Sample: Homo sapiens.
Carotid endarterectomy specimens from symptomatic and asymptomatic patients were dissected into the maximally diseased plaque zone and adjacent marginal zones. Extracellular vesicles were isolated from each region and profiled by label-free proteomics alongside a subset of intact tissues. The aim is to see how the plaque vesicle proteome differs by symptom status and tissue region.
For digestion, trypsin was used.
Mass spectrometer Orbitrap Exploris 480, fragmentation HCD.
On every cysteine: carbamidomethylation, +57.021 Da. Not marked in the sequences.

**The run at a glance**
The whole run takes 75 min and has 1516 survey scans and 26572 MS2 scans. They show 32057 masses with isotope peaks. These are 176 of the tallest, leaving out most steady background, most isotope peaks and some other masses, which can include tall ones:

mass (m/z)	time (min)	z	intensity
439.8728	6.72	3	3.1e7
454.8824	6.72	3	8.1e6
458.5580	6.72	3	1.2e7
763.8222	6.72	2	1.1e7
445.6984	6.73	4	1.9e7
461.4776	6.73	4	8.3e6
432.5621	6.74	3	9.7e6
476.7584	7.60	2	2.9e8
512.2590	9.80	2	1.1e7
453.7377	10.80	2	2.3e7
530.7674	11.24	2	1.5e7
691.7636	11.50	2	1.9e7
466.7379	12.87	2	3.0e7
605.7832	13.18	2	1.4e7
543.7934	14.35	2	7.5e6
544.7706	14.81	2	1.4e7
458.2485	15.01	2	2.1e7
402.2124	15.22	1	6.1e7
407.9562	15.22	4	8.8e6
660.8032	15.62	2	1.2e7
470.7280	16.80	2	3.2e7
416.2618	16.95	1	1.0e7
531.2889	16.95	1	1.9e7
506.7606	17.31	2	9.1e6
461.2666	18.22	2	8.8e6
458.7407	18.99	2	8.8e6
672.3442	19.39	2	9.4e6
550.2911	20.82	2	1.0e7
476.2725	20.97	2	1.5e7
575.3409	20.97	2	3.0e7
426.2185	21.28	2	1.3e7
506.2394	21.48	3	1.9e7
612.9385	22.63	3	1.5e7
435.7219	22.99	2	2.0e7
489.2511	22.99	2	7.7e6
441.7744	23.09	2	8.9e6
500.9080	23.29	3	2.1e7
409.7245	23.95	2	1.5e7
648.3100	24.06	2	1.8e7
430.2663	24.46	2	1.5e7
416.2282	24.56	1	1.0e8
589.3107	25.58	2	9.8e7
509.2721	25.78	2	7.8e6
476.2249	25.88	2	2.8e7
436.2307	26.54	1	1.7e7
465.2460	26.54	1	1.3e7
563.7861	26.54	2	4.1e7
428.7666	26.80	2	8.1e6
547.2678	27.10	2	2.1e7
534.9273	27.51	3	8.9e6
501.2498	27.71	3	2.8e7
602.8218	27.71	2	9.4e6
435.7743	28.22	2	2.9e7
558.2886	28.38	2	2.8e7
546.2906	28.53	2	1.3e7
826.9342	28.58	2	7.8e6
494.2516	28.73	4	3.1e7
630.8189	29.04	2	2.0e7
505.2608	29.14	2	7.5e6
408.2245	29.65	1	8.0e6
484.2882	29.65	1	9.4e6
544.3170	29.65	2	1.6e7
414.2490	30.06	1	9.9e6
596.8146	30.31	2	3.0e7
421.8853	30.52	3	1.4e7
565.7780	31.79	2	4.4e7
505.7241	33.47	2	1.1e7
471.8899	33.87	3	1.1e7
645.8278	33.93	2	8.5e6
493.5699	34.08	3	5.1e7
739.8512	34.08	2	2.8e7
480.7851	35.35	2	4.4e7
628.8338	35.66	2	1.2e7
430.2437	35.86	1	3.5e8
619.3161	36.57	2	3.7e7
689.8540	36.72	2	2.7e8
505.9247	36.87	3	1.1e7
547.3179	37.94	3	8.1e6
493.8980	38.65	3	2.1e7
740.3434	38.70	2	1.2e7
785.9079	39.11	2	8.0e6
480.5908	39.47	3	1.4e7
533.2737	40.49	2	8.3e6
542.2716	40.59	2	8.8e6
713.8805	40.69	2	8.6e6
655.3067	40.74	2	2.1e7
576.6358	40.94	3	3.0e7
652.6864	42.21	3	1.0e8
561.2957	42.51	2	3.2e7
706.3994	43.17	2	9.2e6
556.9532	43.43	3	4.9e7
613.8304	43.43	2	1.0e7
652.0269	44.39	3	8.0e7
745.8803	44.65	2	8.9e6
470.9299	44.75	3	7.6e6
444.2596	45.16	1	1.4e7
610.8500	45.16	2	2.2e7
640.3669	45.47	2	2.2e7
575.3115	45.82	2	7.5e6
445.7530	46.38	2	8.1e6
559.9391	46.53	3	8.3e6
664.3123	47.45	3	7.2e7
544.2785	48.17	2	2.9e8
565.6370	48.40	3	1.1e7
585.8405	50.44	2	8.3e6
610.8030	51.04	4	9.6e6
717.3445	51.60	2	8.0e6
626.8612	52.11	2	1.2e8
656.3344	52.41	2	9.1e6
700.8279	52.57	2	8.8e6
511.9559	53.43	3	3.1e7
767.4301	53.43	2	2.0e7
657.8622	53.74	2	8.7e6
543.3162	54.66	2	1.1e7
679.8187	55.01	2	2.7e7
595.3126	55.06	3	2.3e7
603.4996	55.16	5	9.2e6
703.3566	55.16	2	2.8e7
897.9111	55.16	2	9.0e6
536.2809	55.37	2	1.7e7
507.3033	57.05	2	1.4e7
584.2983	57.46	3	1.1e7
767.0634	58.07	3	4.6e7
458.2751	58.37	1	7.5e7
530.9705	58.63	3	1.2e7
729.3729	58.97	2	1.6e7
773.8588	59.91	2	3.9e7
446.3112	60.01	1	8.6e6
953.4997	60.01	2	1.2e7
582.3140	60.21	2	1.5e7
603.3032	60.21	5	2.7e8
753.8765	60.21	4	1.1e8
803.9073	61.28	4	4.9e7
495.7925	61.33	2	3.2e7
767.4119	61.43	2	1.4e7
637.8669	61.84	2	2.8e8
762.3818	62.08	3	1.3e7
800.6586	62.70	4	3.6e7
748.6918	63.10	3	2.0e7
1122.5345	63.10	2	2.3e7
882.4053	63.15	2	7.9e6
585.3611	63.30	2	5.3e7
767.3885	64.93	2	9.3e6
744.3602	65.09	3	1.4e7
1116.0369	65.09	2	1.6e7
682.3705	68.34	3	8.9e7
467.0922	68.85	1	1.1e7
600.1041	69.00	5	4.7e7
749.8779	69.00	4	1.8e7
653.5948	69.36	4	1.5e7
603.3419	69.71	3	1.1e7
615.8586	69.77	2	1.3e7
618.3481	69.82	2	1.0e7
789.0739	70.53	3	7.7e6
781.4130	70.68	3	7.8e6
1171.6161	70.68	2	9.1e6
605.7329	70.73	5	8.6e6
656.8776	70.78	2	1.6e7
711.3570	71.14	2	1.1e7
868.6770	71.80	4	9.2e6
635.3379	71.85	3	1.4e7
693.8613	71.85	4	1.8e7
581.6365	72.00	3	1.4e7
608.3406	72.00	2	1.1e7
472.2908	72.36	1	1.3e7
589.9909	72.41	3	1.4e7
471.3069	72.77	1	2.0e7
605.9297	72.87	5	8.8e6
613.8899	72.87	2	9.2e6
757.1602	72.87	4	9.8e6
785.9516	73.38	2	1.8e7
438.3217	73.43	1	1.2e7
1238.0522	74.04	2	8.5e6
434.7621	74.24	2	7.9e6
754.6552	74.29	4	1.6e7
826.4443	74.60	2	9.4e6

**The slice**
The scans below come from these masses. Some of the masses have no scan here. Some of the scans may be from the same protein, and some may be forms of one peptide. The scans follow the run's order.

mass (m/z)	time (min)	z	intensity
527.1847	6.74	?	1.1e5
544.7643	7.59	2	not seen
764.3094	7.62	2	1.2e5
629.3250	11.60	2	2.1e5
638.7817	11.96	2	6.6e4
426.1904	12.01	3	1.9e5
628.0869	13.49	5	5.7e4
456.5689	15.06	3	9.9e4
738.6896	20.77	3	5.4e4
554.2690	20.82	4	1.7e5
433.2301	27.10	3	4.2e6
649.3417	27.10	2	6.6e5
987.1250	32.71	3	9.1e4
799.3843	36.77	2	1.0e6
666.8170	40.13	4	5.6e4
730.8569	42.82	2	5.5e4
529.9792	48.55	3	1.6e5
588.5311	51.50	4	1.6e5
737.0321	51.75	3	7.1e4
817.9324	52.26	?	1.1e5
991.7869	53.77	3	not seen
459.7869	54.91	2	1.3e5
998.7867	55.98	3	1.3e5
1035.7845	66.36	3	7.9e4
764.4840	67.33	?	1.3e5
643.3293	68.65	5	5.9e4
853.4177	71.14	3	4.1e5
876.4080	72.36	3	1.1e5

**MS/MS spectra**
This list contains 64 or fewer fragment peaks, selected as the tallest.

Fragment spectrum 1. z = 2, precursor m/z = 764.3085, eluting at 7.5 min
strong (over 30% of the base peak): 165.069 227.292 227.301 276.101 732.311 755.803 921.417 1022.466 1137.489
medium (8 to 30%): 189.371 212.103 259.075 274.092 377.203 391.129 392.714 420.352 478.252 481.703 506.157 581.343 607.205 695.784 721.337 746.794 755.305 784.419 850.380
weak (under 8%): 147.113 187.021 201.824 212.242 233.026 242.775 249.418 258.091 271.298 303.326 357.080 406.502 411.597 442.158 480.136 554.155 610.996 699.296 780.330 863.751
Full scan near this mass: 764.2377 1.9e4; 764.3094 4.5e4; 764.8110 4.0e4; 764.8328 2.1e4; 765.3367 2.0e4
Likeliest peptide: M(+15.99)QN(+0.98)DTAENETTEK (confidence 99%)
Peak labels: 147.113 = y_1, 212.103 = b_2-64, 258.091 = b_2-18, 259.075 = b_2-17, 276.101 = b_2, 377.203 = y_3, 391.129 = b_3, 442.158 = b_4-64, 478.252 = y_4, 506.157 = b_4, 607.205 = b_5, 721.337 = y_6, 732.311 = precursor-64^2+, 755.305 = precursor-18^2+, 755.803 = precursor-17^2+, 850.380 = y_7, 921.417 = y_8, 1022.466 = y_9, 1137.489 = y_10

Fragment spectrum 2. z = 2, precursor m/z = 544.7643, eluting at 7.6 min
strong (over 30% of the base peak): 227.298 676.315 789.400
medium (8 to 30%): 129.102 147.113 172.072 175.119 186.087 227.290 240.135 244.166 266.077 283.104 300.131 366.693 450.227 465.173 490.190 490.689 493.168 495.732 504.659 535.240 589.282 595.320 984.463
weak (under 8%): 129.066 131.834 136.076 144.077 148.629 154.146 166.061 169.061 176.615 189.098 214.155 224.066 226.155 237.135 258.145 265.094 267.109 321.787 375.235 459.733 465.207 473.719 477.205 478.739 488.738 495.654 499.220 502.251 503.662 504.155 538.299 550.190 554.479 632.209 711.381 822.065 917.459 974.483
Likeliest peptide: NGQISSEEPK (confidence 99%)
Peak labels: 129.102 = y_1-18, 144.077 = a_2, 147.113 = y_1, 172.072 = b_2, 226.155 = y_2-18, 244.166 = y_2, 283.104 = b_3-17, 300.131 = b_3, 450.227 = y_8-18^2+, 478.739 = y_9-18^2+, 502.251 = y_4, 589.282 = y_5, 676.315 = y_6, 789.400 = y_7, 917.459 = y_8, 974.483 = y_9

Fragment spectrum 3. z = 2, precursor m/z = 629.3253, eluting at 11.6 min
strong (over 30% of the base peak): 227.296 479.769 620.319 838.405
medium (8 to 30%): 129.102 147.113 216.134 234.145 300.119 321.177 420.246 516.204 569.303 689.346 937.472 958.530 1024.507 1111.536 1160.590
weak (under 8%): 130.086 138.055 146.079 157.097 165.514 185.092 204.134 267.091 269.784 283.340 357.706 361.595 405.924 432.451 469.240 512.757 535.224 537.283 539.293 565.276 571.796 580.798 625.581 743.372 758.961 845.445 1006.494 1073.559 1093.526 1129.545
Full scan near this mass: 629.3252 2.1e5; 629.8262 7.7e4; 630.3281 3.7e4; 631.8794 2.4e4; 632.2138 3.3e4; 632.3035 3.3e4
Likeliest peptide: PSDLRPGDVSSK (confidence 99%)
Peak labels: 129.102 = y_1-18, 130.086 = y_1-17, 147.113 = y_1, 157.097 = a_2, 185.092 = b_2, 216.134 = y_2-18, 234.145 = y_2, 300.119 = b_3, 321.177 = y_3, 420.246 = y_4, 469.240 = b_9^2+, 479.769 = y_9^2+, 512.757 = b_10^2+, 537.283 = y_10^2+, 569.303 = b_5, 571.796 = y_11-18^2+, 580.798 = y_11^2+, 620.319 = precursor-18^2+, 689.346 = y_7, 838.405 = b_8, 845.445 = y_8, 937.472 = b_9, 958.530 = y_9, 1006.494 = b_10-18, 1024.507 = b_10, 1073.559 = y_10, 1093.526 = b_11-18, 1111.536 = b_11, 1160.590 = y_11

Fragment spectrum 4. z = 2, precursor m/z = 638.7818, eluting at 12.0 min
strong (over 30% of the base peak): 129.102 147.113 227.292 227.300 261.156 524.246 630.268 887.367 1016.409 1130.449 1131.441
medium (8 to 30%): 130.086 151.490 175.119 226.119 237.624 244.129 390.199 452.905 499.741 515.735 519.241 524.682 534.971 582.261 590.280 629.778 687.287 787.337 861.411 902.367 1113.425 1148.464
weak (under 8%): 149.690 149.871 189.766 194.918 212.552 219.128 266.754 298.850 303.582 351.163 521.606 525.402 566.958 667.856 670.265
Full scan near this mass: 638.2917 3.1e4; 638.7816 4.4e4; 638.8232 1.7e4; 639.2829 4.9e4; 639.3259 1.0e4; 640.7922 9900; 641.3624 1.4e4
Likeliest peptide: NDWRDAEENK (confidence 99%)
Peak labels: 129.102 = y_1-18, 130.086 = y_1-17, 147.113 = y_1, 244.129 = y_2-17, 261.156 = y_2, 390.199 = y_3, 515.735 = y_8-17^2+, 519.241 = y_4, 524.246 = y_8^2+, 590.280 = y_5, 629.778 = precursor-18^2+, 630.268 = precursor-17^2+, 670.265 = b_5-17, 687.287 = b_5, 861.411 = y_7, 887.367 = b_7, 1016.409 = b_8, 1113.425 = b_9-17, 1130.449 = b_9

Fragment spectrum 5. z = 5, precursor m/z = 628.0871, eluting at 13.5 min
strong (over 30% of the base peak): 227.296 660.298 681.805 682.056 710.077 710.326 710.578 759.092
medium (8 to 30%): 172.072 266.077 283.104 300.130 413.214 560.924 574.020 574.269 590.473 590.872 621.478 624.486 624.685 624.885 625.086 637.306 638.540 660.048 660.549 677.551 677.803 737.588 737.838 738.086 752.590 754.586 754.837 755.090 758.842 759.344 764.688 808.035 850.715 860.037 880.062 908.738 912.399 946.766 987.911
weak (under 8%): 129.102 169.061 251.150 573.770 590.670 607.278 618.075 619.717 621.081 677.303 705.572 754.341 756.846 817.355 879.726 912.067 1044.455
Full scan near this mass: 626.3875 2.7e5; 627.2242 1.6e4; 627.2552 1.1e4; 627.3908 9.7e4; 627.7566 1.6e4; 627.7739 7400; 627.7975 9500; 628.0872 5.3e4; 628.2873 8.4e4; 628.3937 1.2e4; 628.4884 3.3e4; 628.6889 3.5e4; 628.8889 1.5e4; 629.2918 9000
Likeliest peptide: NGQISSEEPKQEEEREQGSDEISHHEK (confidence 90%)
Peak labels: 129.102 = y_1-18, 172.072 = b_2, 283.104 = b_3-17, 300.130 = b_3, 413.214 = b_4, 560.924 = y_14^3+, 624.486 = precursor-18^5+, 624.685 = precursor-17^5+, 624.885 = precursor-17^5+ M+1, 625.086 = precursor-17^5+ M+2, 637.306 = y_5, 764.688 = y_19^3+, 850.715 = y_21^3+, 879.726 = y_22^3+, 880.062 = y_22^3+ M+1, 908.738 = b_24^3+

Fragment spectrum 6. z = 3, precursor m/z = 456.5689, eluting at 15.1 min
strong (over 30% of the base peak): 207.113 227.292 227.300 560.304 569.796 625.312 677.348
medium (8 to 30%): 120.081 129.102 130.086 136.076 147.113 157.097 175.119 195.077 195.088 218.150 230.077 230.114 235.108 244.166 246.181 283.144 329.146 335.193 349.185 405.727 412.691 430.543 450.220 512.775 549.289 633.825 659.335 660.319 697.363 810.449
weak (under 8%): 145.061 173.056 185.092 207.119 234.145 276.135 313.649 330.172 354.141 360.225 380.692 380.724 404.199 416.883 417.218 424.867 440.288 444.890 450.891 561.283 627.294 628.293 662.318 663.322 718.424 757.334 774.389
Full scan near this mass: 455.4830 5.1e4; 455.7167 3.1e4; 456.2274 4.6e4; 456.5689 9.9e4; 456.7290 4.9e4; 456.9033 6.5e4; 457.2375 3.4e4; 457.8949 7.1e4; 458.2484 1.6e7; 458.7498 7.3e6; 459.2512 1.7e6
Likeliest peptide: TQNDVLHAENVK (confidence 99%)
Peak labels: 129.102 = y_1-18, 130.086 = y_1-17, 147.113 = y_1, 230.114 = b_2, 246.181 = y_2, 329.146 = internal NDV, 349.185 = y_6^2+, 360.225 = y_3, 405.727 = y_7^2+, 450.891 = precursor-17^3+, 512.775 = y_9^2+, 560.304 = y_5, 561.283 = y_10-17^2+, 569.796 = y_10^2+, 625.312 = y_11-17^2+, 633.825 = y_11^2+, 697.363 = y_6, 810.449 = y_7

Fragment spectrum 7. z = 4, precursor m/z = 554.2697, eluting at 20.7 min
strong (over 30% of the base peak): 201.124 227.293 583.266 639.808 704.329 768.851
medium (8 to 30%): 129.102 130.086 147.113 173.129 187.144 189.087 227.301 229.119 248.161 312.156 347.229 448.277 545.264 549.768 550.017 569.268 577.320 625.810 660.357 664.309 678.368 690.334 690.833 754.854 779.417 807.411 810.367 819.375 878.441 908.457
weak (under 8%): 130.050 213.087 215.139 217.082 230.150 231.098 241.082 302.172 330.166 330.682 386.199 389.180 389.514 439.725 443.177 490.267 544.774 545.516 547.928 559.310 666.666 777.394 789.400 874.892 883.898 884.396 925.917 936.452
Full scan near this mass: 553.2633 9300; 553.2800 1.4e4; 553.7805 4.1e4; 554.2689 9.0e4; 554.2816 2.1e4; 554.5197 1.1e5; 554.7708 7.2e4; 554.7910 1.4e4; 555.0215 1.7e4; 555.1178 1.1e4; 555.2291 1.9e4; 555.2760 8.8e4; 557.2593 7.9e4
Likeliest peptide: SESRQERYEIEETETVTK (confidence 99%)
Peak labels: 129.102 = y_1-18, 130.086 = y_1-17, 147.113 = y_1, 173.129 = internal TV-28, 189.087 = a_2, 201.124 = internal TV, 213.087 = internal ET-18, 217.082 = b_2, 230.150 = y_2-18, 231.098 = internal ET, 248.161 = y_2, 302.172 = internal TVT, 312.156 = internal ETV-18, 330.166 = internal ETV, 330.682 = y_6-18^2+, 347.229 = y_3, 389.180 = b_9^3+, 389.514 = b_9^3+ M+1, 448.277 = y_4, 549.768 = precursor-18^4+, 550.017 = precursor-17^4+, 559.310 = y_5-18, 577.320 = y_5, 583.266 = b_9^2+, 639.808 = b_10^2+, 660.357 = y_6-18, 666.666 = y_16^3+, 678.368 = y_6, 704.329 = b_11^2+, 768.851 = b_12^2+, 789.400 = y_7-18, 807.411 = y_7, 810.367 = b_13-18^2+, 819.375 = b_13^2+, 874.892 = b_14-18^2+, 883.898 = b_14^2+, 884.396 = b_14^2+ M+1, 936.452 = y_8

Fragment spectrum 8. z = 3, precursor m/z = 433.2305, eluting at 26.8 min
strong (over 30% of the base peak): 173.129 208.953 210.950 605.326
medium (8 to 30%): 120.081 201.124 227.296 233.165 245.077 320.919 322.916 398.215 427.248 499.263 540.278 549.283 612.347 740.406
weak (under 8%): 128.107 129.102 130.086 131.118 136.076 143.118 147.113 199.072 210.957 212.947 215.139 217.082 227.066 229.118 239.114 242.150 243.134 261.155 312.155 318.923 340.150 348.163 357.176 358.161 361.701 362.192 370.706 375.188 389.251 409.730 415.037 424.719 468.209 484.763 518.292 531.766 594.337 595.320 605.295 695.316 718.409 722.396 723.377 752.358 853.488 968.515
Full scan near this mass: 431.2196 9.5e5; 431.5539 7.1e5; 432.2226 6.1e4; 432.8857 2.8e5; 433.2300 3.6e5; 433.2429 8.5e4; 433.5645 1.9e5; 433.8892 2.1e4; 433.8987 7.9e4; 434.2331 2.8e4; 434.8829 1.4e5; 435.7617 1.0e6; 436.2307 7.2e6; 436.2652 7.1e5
Likeliest peptide: SLEDLQLTHNK (confidence 99%)
Peak labels: 129.102 = y_1-18, 130.086 = y_1-17, 147.113 = y_1, 173.129 = a_2, 201.124 = b_2, 215.139 = internal LT, 217.082 = internal ED-28, 227.066 = internal ED-18, 229.118 = internal DL, 239.114 = internal TH, 242.150 = internal LQ, 243.134 = internal LE, 245.077 = internal ED, 261.155 = y_2, 312.155 = b_3-18, 340.150 = internal LED-18, 357.176 = internal DLQ, 358.161 = internal LED, 361.701 = y_6-18^2+, 362.192 = y_6-17^2+, 370.706 = y_6^2+, 398.215 = y_3, 427.248 = y_7^2+, 484.763 = y_8^2+, 499.263 = y_4, 540.278 = y_9-18^2+, 549.283 = y_9^2+, 594.337 = y_5-18, 595.320 = y_5-17, 612.347 = y_5, 722.396 = y_6-18, 723.377 = y_6-17, 740.406 = y_6, 853.488 = y_7, 968.515 = y_8

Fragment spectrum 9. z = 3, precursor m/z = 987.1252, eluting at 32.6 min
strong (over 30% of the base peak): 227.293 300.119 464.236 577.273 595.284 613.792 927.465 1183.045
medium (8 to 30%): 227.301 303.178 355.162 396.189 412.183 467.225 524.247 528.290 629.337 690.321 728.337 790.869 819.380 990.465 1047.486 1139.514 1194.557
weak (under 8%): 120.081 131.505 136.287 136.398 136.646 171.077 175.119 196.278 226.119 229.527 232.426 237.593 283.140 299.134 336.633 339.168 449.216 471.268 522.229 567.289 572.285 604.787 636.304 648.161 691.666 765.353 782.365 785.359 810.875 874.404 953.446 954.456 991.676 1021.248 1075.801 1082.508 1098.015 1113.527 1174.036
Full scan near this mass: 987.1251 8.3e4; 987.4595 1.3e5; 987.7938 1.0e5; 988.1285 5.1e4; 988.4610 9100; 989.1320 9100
Likeliest peptide: GPP(+15.99)GAAGAP(+15.99)GPQGFQGPAGEP(+15.99)GEP(+15.99)GQTGPAGAR (confidence 55%); alternatively GP(+15.99)PGAAGAP(+15.99)GPQGFQGPAGEP(+15.99)GEP(+15.99)GQTGPAGAR (confidence 20%)
The fragments leave the site open.
Peak labels (first sequence): 120.081 = immonium F, 171.077 = internal P(+15.99)G, 175.119 = y_1, 226.119 = internal PQ, 283.140 = internal GPQ, 299.134 = internal P(+15.99)GQ, 300.119 = internal GEP(+15.99), 303.178 = y_3, 339.168 = internal PP(+15.99)GA, 355.162 = internal PAGE, 396.189 = b_5, 449.216 = b_6-18, 464.236 = y_10^2+, 467.225 = b_6, 471.268 = y_5, 524.247 = b_7, 528.290 = y_6, 567.289 = a_8, 577.273 = b_8-18, 595.284 = b_8, 604.787 = y_13-18^2+, 613.792 = y_13^2+, 629.337 = y_7, 690.321 = b_9-18, 765.353 = b_10, 790.869 = y_17^2+, 810.875 = y_18-17^2+, 819.380 = y_18^2+, 874.404 = y_19-18^2+, 927.465 = y_10, 990.465 = b_12, 1047.486 = b_13, 1098.015 = y_23^2+, 1113.527 = y_12, 1174.036 = y_25-18^2+, 1183.045 = y_25^2+, 1194.557 = b_14

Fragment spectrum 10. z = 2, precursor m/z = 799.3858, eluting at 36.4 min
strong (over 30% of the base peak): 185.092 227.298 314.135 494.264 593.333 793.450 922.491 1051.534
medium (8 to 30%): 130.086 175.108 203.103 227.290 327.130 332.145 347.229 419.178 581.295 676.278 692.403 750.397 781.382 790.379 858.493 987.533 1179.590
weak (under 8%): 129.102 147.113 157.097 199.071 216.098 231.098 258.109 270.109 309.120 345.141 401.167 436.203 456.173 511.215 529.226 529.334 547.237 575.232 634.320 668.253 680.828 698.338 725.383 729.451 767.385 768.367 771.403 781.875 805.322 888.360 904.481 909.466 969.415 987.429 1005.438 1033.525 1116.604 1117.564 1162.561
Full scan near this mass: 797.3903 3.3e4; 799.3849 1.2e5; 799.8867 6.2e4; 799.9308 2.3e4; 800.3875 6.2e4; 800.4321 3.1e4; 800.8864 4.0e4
Likeliest peptide: TTESQEETVVM(+15.99)SLK (confidence 99%)
Peak labels: 129.102 = y_1-18, 130.086 = y_1-17, 147.113 = y_1, 175.108 = a_2, 185.092 = b_2-18, 203.103 = b_2, 216.098 = internal SQ, 231.098 = internal TE, 258.109 = internal QE, 314.135 = b_3-18, 327.130 = internal ESQ-18, 332.145 = b_3, 345.141 = internal ESQ, 347.229 = y_3, 401.167 = b_4-18, 419.178 = b_4, 494.264 = y_4, 529.226 = b_5-18, 529.334 = y_5-64, 547.237 = b_5, 581.295 = y_10-18^2+, 593.333 = y_5, 676.278 = b_6, 692.403 = y_6, 698.338 = y_12^2+, 729.451 = y_7-64, 767.385 = precursor-64^2+, 790.379 = precursor-18^2+, 793.450 = y_7, 805.322 = b_7, 858.493 = y_8-64, 888.360 = b_8-18, 904.481 = y_8-18, 922.491 = y_8, 987.429 = b_9-18, 987.533 = y_9-64, 1005.438 = b_9, 1033.525 = y_9-18, 1051.534 = y_9, 1162.561 = y_10-17, 1179.590 = y_10

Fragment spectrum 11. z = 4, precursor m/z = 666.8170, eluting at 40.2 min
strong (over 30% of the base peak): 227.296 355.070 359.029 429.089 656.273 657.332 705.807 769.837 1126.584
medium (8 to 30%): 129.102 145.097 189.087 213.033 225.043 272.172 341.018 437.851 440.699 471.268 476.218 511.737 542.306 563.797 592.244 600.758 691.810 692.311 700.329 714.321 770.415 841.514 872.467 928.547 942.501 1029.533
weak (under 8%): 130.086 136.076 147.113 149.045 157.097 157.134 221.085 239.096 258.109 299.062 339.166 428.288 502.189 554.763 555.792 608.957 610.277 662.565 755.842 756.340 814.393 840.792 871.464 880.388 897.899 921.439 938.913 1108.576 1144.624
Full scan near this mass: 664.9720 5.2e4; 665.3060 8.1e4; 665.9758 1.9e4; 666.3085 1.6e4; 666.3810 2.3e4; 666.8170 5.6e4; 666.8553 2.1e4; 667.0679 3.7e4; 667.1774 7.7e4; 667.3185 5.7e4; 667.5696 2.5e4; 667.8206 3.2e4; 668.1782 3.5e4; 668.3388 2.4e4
Likeliest peptide: RDDDGALHAACQ(+0.98)VQPSATLDAAQPR (confidence 95%)
Peak labels: 258.109 = internal DAA, 272.172 = y_2, 437.851 = b_12^3+, 440.699 = b_8^2+, 471.268 = y_4, 476.218 = b_9^2+, 502.189 = b_4, 511.737 = b_10^2+, 542.306 = y_5, 563.797 = y_11^2+, 656.273 = b_12^2+, 657.332 = y_6, 662.565 = precursor-17^4+, 705.807 = b_13^2+, 769.837 = b_14^2+, 770.415 = y_7, 871.464 = y_8, 880.388 = b_8, 938.913 = b_18-18^2+, 942.501 = y_9, 1029.533 = y_10, 1108.576 = y_11-18, 1126.584 = y_11

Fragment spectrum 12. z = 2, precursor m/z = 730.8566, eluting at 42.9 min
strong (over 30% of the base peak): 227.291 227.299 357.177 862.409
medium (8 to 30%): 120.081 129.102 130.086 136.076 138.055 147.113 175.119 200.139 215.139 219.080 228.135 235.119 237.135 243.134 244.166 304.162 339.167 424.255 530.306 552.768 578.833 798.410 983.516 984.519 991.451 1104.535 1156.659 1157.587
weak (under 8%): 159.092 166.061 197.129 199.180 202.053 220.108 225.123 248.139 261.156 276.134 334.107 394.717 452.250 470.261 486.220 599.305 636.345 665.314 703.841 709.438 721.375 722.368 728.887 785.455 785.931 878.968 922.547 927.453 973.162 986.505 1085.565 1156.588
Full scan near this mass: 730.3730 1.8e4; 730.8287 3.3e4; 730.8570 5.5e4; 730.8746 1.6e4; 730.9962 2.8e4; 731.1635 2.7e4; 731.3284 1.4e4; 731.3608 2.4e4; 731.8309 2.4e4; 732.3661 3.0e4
Likeliest peptide: ELNIEPTDLM(+15.99)NR (confidence 90%)
Peak labels: 175.119 = y_1, 215.139 = a_2, 225.123 = b_2-18, 243.134 = b_2, 339.167 = b_3-18, 357.177 = b_3, 452.250 = b_4-18, 470.261 = b_4, 552.768 = y_9^2+, 599.305 = b_5, 798.410 = y_7-64, 862.409 = y_7, 927.453 = y_8-64, 991.451 = y_8, 1104.535 = y_9
Likely interfering peptide: AM(+15.99)DTWLNADPHNVVVLHNK, 3+, precursor 730.70. Ions: 147.113 = y_1, 219.080 = b_2, 261.156 = y_2, 334.107 = b_3, 709.438 = y_6, 922.547 = y_8, 1156.659 = y_10

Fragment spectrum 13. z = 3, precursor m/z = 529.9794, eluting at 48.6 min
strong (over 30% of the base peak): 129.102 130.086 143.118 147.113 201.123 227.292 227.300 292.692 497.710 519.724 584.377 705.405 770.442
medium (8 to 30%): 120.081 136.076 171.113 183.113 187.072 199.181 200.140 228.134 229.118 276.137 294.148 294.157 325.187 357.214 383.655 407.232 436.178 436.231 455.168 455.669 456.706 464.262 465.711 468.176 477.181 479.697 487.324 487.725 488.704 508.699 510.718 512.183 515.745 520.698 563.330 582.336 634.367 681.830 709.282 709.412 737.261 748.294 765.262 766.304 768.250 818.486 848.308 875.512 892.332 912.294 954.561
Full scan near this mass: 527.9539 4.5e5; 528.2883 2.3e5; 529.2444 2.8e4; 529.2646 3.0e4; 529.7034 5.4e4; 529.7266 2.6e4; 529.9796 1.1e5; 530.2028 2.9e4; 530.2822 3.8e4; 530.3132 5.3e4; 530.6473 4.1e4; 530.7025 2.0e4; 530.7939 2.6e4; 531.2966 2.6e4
Likeliest peptide: GIVGHVAALGEPLNIK (confidence 99%)
Peak labels: 129.102 = y_1-18, 130.086 = y_1-17, 143.118 = a_2, 147.113 = y_1, 171.113 = b_2, 292.692 = y_5^2+, 294.157 = internal VGH, 325.187 = internal PLN, 357.214 = y_6^2+, 464.262 = b_5, 487.324 = y_4, 563.330 = b_6, 584.377 = y_5, 634.367 = b_7, 705.405 = b_8, 709.412 = y_14^2+, 770.442 = y_7, 818.486 = b_9, 875.512 = b_10, 954.561 = y_9

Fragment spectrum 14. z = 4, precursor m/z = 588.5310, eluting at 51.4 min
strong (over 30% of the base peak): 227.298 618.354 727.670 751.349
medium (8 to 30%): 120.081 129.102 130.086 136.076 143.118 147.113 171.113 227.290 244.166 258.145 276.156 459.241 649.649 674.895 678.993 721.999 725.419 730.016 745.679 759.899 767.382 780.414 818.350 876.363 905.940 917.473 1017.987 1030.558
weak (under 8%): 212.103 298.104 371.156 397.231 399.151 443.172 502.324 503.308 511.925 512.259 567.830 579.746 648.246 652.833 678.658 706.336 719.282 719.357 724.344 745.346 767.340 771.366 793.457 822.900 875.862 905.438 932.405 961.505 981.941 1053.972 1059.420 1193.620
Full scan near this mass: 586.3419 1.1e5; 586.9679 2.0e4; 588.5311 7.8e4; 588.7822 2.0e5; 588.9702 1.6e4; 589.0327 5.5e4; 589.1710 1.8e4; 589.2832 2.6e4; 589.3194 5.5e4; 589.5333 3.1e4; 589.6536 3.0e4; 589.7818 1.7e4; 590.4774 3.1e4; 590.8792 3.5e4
Likeliest peptide: VAM(+15.99)SHFEPNEYIHYDLLEK (confidence 99%)
Peak labels: 120.081 = immonium F, 129.102 = y_1-18, 130.086 = y_1-17, 136.076 = immonium Y, 143.118 = a_2, 147.113 = y_1, 171.113 = b_2, 212.103 = internal PN, 258.145 = y_2-18, 276.156 = y_2, 443.172 = internal AM(+15.99)SH, 459.241 = y_7^2+, 502.324 = y_4, 511.925 = y_12^3+, 512.259 = y_12^3+ M+1, 579.746 = b_10^2+, 649.649 = y_15^3+, 652.833 = y_10-18^2+, 678.658 = y_16^3+, 678.993 = y_16^3+ M+1, 727.670 = y_17^3+, 751.349 = y_18^3+, 767.382 = y_12^2+, 780.414 = y_6, 818.350 = b_7, 822.900 = y_13-18^2+, 905.438 = y_14^2+, 917.473 = y_7, 981.941 = b_16^2+, 1030.558 = y_8, 1193.620 = y_9

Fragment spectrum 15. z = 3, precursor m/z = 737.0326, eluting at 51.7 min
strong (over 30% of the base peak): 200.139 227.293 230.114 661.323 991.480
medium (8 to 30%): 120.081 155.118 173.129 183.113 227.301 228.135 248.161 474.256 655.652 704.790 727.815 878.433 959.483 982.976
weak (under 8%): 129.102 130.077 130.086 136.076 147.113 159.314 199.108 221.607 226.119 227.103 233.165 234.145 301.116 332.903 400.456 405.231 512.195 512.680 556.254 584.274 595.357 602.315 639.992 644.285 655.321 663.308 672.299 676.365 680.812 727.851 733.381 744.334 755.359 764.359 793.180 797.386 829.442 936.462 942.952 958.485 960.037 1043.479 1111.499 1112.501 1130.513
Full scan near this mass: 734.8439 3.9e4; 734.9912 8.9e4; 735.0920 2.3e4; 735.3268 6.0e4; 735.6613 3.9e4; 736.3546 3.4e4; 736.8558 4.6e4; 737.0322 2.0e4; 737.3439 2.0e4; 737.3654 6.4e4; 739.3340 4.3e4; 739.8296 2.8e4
Likeliest peptide: NLPEDAIHTM(+15.99)IENLQPETK (confidence 98%)
Peak labels: 129.102 = y_1-18, 130.086 = y_1-17, 147.113 = y_1, 200.139 = a_2, 228.135 = b_2, 248.161 = y_2, 474.256 = y_4, 602.315 = y_5, 661.323 = y_17^3+, 663.308 = internal PEDAIH, 829.442 = y_7, 878.433 = y_15^2+, 942.952 = y_16^2+, 958.485 = y_8, 982.976 = y_17-17^2+, 991.480 = b_9

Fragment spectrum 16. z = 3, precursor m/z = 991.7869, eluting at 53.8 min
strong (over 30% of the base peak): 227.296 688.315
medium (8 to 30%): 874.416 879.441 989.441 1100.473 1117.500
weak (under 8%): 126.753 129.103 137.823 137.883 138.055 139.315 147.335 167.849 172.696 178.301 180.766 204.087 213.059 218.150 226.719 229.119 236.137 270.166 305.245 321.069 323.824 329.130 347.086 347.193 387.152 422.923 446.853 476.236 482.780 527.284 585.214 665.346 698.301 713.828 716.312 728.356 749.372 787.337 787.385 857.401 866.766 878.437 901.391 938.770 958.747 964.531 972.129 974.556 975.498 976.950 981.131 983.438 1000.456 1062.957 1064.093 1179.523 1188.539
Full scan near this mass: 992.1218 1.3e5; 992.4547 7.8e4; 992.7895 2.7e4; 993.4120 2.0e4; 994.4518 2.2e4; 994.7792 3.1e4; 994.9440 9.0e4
Likeliest peptide: QEEESLGQVTDQVEVNAQN(+0.98)SVPDEEAK (confidence 98%)
Peak labels: 129.103 = y_1-18, 218.150 = y_2, 229.119 = internal VE, 347.193 = y_3, 387.152 = b_3, 476.236 = y_4, 585.214 = b_5-18, 688.315 = y_6, 698.301 = b_6-18, 716.312 = b_6, 787.385 = y_7, 874.416 = y_8, 901.391 = b_8, 983.438 = b_9-17, 989.441 = y_9, 1000.456 = b_9, 1100.473 = y_10-17, 1117.500 = y_10, 1188.539 = y_11

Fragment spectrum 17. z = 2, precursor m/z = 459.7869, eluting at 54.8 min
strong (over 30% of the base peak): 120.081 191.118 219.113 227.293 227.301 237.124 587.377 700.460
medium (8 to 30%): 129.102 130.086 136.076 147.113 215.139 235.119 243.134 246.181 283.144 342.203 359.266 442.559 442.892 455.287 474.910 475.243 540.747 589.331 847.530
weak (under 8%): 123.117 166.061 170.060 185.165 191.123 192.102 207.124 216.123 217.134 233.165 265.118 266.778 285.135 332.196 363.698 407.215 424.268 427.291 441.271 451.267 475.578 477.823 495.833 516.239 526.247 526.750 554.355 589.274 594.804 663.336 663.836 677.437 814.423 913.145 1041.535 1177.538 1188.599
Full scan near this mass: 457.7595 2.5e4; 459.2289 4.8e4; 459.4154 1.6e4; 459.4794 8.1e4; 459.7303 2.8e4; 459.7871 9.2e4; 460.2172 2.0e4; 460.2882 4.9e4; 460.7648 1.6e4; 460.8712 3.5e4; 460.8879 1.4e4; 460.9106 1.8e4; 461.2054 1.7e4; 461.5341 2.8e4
Likeliest peptide: AFLEVLVK (confidence 99%)
Peak labels: 120.081 = immonium F, 129.102 = y_1-18, 130.086 = y_1-17, 147.113 = y_1, 191.118 = a_2, 215.139 = internal LE-28, 219.113 = b_2, 243.134 = internal LE, 246.181 = y_2, 332.196 = b_3, 342.203 = internal LEV, 359.266 = y_3, 424.268 = y_7^2+, 441.271 = internal EVLV, 455.287 = internal LEVL, 587.377 = y_5, 700.460 = y_6, 847.530 = y_7

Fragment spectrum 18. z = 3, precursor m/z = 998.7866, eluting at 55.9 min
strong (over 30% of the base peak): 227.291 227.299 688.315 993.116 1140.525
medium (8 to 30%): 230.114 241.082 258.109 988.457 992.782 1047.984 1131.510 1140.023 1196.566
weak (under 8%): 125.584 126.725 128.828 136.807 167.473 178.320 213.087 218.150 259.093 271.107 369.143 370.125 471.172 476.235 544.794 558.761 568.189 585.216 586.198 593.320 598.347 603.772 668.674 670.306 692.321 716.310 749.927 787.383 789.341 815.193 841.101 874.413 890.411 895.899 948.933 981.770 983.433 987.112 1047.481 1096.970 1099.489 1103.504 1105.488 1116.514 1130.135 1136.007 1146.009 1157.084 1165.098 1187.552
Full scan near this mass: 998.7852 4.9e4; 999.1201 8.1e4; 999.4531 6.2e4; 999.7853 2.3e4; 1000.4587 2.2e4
Likeliest peptide: QEEESLGQVTDQVEVNAQNSVPDEEAK plus a sodium ion in place of a proton (+21.982 Da), site not determined (confidence 40%)
Peak labels: 213.087 = internal PD, 218.150 = y_2, 230.114 = a_2, 241.082 = b_2-17, 258.109 = b_2, 259.093 = internal EE, 369.143 = b_3-18, 370.125 = b_3-17, 471.172 = internal PDEE, 476.235 = y_4, 558.761 = y_10^2+, 585.216 = b_5-18, 586.198 = b_5-17, 670.306 = y_6-18, 688.315 = y_6, 692.321 = y_13-17^2+, 716.310 = b_6, 787.383 = y_7, 874.413 = y_8, 983.433 = b_9-17, 988.457 = y_9, 992.782 = precursor-18^3+, 993.116 = precursor-17^3+, 1047.481 = y_19^2+, 1047.984 = y_19^2+ M+1, 1099.489 = y_10-17, 1116.514 = y_10, 1131.510 = y_21-17^2+, 1140.023 = y_21^2+, 1140.525 = y_21^2+ M+1, 1187.552 = y_11, 1196.566 = y_22^2+

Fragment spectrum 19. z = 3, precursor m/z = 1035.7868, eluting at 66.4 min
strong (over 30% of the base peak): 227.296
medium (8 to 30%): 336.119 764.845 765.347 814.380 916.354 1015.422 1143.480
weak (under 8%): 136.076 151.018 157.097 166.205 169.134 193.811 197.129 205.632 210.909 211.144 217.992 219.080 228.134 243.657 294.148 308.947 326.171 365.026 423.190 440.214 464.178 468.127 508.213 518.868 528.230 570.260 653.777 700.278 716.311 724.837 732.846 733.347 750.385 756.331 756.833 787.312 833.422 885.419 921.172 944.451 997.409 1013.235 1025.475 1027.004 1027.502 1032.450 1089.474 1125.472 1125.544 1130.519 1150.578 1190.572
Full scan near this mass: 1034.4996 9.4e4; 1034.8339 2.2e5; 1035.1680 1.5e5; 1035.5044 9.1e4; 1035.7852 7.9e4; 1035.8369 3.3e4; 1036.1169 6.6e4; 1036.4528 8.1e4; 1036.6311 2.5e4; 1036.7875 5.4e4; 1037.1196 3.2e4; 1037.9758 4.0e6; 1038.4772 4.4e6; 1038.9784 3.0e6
Likeliest peptide: SPVDESGDEVQYGDVPVENGM(+15.99)APFFEM(+15.99)K (confidence 99%)
Peak labels: 136.076 = immonium Y, 157.097 = a_2, 294.148 = y_2, 326.171 = internal PVE, 336.119 = internal YGD, 423.190 = y_3, 440.214 = internal PVEN, 464.178 = internal QYGD, 508.213 = y_8-17^2+, 528.230 = b_5, 570.260 = y_4, 716.311 = y_12^2+, 732.846 = y_13-64^2+, 750.385 = y_6-64, 756.331 = y_13-17^2+, 756.833 = y_13-17^2+ M+1, 764.845 = y_13^2+, 765.347 = y_13^2+ M+1, 787.312 = b_8, 814.380 = y_6, 885.419 = y_7, 916.354 = b_9, 997.409 = b_10-18, 1015.422 = b_10, 1025.475 = y_9-64, 1032.450 = y_8, 1089.474 = y_9, 1125.472 = b_11-18, 1143.480 = b_11

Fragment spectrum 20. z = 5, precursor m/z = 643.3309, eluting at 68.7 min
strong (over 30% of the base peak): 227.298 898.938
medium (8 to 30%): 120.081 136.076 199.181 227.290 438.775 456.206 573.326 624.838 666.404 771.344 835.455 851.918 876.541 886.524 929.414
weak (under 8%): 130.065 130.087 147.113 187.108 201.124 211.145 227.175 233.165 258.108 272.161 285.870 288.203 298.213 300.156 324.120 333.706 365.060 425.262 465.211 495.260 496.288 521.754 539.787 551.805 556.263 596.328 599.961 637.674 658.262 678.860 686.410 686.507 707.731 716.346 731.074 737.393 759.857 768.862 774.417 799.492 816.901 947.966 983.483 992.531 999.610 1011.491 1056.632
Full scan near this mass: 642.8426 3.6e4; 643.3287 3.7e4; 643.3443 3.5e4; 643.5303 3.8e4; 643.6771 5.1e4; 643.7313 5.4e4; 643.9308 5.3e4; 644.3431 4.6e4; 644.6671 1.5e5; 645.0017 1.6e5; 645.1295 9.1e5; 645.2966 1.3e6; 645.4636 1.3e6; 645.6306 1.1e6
Likeliest peptide: FILREDPAYLHYYDPAGAEDPLGAIHLR (confidence 90%)
Peak labels: 120.081 = immonium F, 136.076 = immonium Y, 233.165 = a_2, 258.108 = internal GAE, 288.203 = y_2, 333.706 = y_6^2+, 425.262 = y_3, 438.775 = y_8^2+, 496.288 = y_9^2+, 551.805 = y_10-18^2+, 596.328 = y_11^2+, 624.838 = y_12^2+, 666.404 = y_6, 774.417 = b_6, 876.541 = y_8, 898.938 = b_14^2+, 1011.491 = b_17^2+

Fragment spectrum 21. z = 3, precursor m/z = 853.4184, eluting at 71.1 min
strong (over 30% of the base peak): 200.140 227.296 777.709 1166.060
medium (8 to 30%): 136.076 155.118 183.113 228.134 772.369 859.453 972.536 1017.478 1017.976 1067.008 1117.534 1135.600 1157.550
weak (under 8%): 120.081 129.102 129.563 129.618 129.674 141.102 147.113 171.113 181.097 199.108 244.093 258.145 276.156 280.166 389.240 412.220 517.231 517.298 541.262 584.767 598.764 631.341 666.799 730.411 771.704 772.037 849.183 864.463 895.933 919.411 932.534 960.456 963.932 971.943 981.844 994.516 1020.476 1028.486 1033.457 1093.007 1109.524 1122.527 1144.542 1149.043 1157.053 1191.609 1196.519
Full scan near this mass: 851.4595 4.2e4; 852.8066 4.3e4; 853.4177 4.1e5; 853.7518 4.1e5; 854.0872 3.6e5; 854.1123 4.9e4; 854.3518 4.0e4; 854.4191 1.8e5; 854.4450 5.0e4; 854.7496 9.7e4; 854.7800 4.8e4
Likeliest peptide: NIPTVNENLENYYLEVNQLEK plus a sodium ion in place of a proton (+21.982 Da), site not determined (confidence 90%)
Peak labels: 129.102 = y_1-18, 136.076 = immonium Y, 147.113 = y_1, 171.113 = internal PT-28, 181.097 = internal PT-18, 199.108 = internal PT, 200.140 = a_2, 228.134 = b_2, 244.093 = internal EN, 258.145 = y_2-18, 276.156 = y_2, 389.240 = y_3, 412.220 = internal PTVN, 517.298 = y_4, 631.341 = y_5, 730.411 = y_6, 777.709 = y_19^3+, 859.453 = y_7, 960.456 = y_15^2+, 972.536 = y_8, 1067.008 = y_17^2+, 1117.534 = y_18^2+, 1135.600 = y_9, 1157.053 = y_19-18^2+, 1157.550 = y_19-17^2+, 1166.060 = y_19^2+

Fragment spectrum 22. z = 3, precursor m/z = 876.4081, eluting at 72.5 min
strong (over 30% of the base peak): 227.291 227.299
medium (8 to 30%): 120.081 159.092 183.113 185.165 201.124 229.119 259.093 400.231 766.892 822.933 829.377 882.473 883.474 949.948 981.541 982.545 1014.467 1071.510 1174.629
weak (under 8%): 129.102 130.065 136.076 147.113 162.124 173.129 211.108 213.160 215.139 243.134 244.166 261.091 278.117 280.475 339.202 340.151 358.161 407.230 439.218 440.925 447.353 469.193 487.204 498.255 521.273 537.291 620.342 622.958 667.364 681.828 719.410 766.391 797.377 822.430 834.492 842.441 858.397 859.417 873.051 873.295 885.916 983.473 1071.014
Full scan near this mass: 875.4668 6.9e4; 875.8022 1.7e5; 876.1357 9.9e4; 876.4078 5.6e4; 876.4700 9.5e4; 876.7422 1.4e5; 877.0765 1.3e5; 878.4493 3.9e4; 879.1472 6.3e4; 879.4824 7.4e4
Likeliest peptide: EVEELEQLTQQLM(+15.99)QDMEHPQR (confidence 98%)
Peak labels: 201.124 = a_2, 211.108 = b_2-18, 229.119 = b_2, 340.151 = b_3-18, 358.161 = b_3, 400.231 = y_3, 469.193 = b_4-18, 487.204 = b_4, 537.291 = y_4, 797.377 = y_6, 829.377 = y_13^2+, 885.916 = y_14^2+, 949.948 = y_15^2+, 1014.467 = y_16^2+, 1071.014 = y_17^2+, 1071.510 = y_17^2+ M+1

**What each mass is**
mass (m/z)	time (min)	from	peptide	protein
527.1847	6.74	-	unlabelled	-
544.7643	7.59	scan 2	NGQISSEEPK	CALD1
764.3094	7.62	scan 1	M(+15.99)QN(+0.98)DTAENETTEK	CALD1
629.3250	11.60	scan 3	PSDLRPGDVSSK	CALD1
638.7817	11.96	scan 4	NDWRDAEENK	CALD1
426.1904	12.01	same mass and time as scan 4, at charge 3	NDWRDAEENK	CALD1
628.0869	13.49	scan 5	NGQISSEEPKQEEEREQGSDEISHHEK	CALD1
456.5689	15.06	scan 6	TQNDVLHAENVK	RDX
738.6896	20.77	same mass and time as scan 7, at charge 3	SESRQERYEIEETETVTK	CALD1
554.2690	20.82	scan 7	SESRQERYEIEETETVTK	CALD1
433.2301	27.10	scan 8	SLEDLQLTHNK	LUM
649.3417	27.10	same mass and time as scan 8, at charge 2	SLEDLQLTHNK	LUM
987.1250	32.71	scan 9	GPP(+15.99)GAAGAP(+15.99)GPQGFQGPAGEP(+15.99)GEP(+15.99)GQTGPAGAR (uncertain)	COL1A2, if the peptide is right
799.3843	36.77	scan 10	TTESQEETVVM(+15.99)SLK	CALD1
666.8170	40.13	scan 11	RDDDGALHAACQ(+0.98)VQPSATLDAAQPR	SOD3
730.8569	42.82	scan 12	ELNIEPTDLM(+15.99)NR	PDE5A
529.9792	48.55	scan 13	GIVGHVAALGEPLNIK	PDE5A
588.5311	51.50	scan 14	VAM(+15.99)SHFEPNEYIHYDLLEK	ACO2
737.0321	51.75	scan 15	NLPEDAIHTM(+15.99)IENLQPETK	COL12A1
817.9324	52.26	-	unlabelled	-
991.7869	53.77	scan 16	QEEESLGQVTDQVEVNAQN(+0.98)SVPDEEAK	CALD1
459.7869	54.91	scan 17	AFLEVLVK	COL12A1
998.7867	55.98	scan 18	QEEESLGQVTDQVEVNAQNSVPDEEAK and a sodium ion in place of a proton (+21.982 Da), position not fixed by the fragments (only a guess)	CALD1, if the peptide is right
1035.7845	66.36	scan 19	SPVDESGDEVQYGDVPVENGM(+15.99)APFFEM(+15.99)K	PALLD
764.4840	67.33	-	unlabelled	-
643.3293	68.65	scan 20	FILREDPAYLHYYDPAGAEDPLGAIHLR	PLEK
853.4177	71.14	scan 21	NIPTVNENLENYYLEVNQLEK and a sodium ion in place of a proton (+21.982 Da), position not fixed by the fragments	LUM
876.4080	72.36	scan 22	EVEELEQLTQQLM(+15.99)QDMEHPQR	ZYX

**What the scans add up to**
- Scans 1, 2, 3, 4, 5, 7, 10 and 16: 8 peptides of Caldesmon (CALD1, Q05682). These scans cover residues 54-80, 137-149, 153-170, 175-184, 216-256 and 764-775 of its 793 residues. Scan 18 may belong here too.
- Scans 8 and 21: 2 peptides of Lumican (LUM, P51884). These scans cover residues 138-148 and 268-288 of its 338 residues.
- Scans 12 and 13: 2 peptides of cGMP-specific 3',5'-cyclic phosphodiesterase (PDE5A, O76074). These scans cover residues 228-243 and 796-807 of its 875 residues.
- Scans 15 and 17: 2 peptides of Collagen alpha-1(XII) chain (COL12A1, Q99715). These scans cover residues 461-468 and 952-970 of its 3063 residues.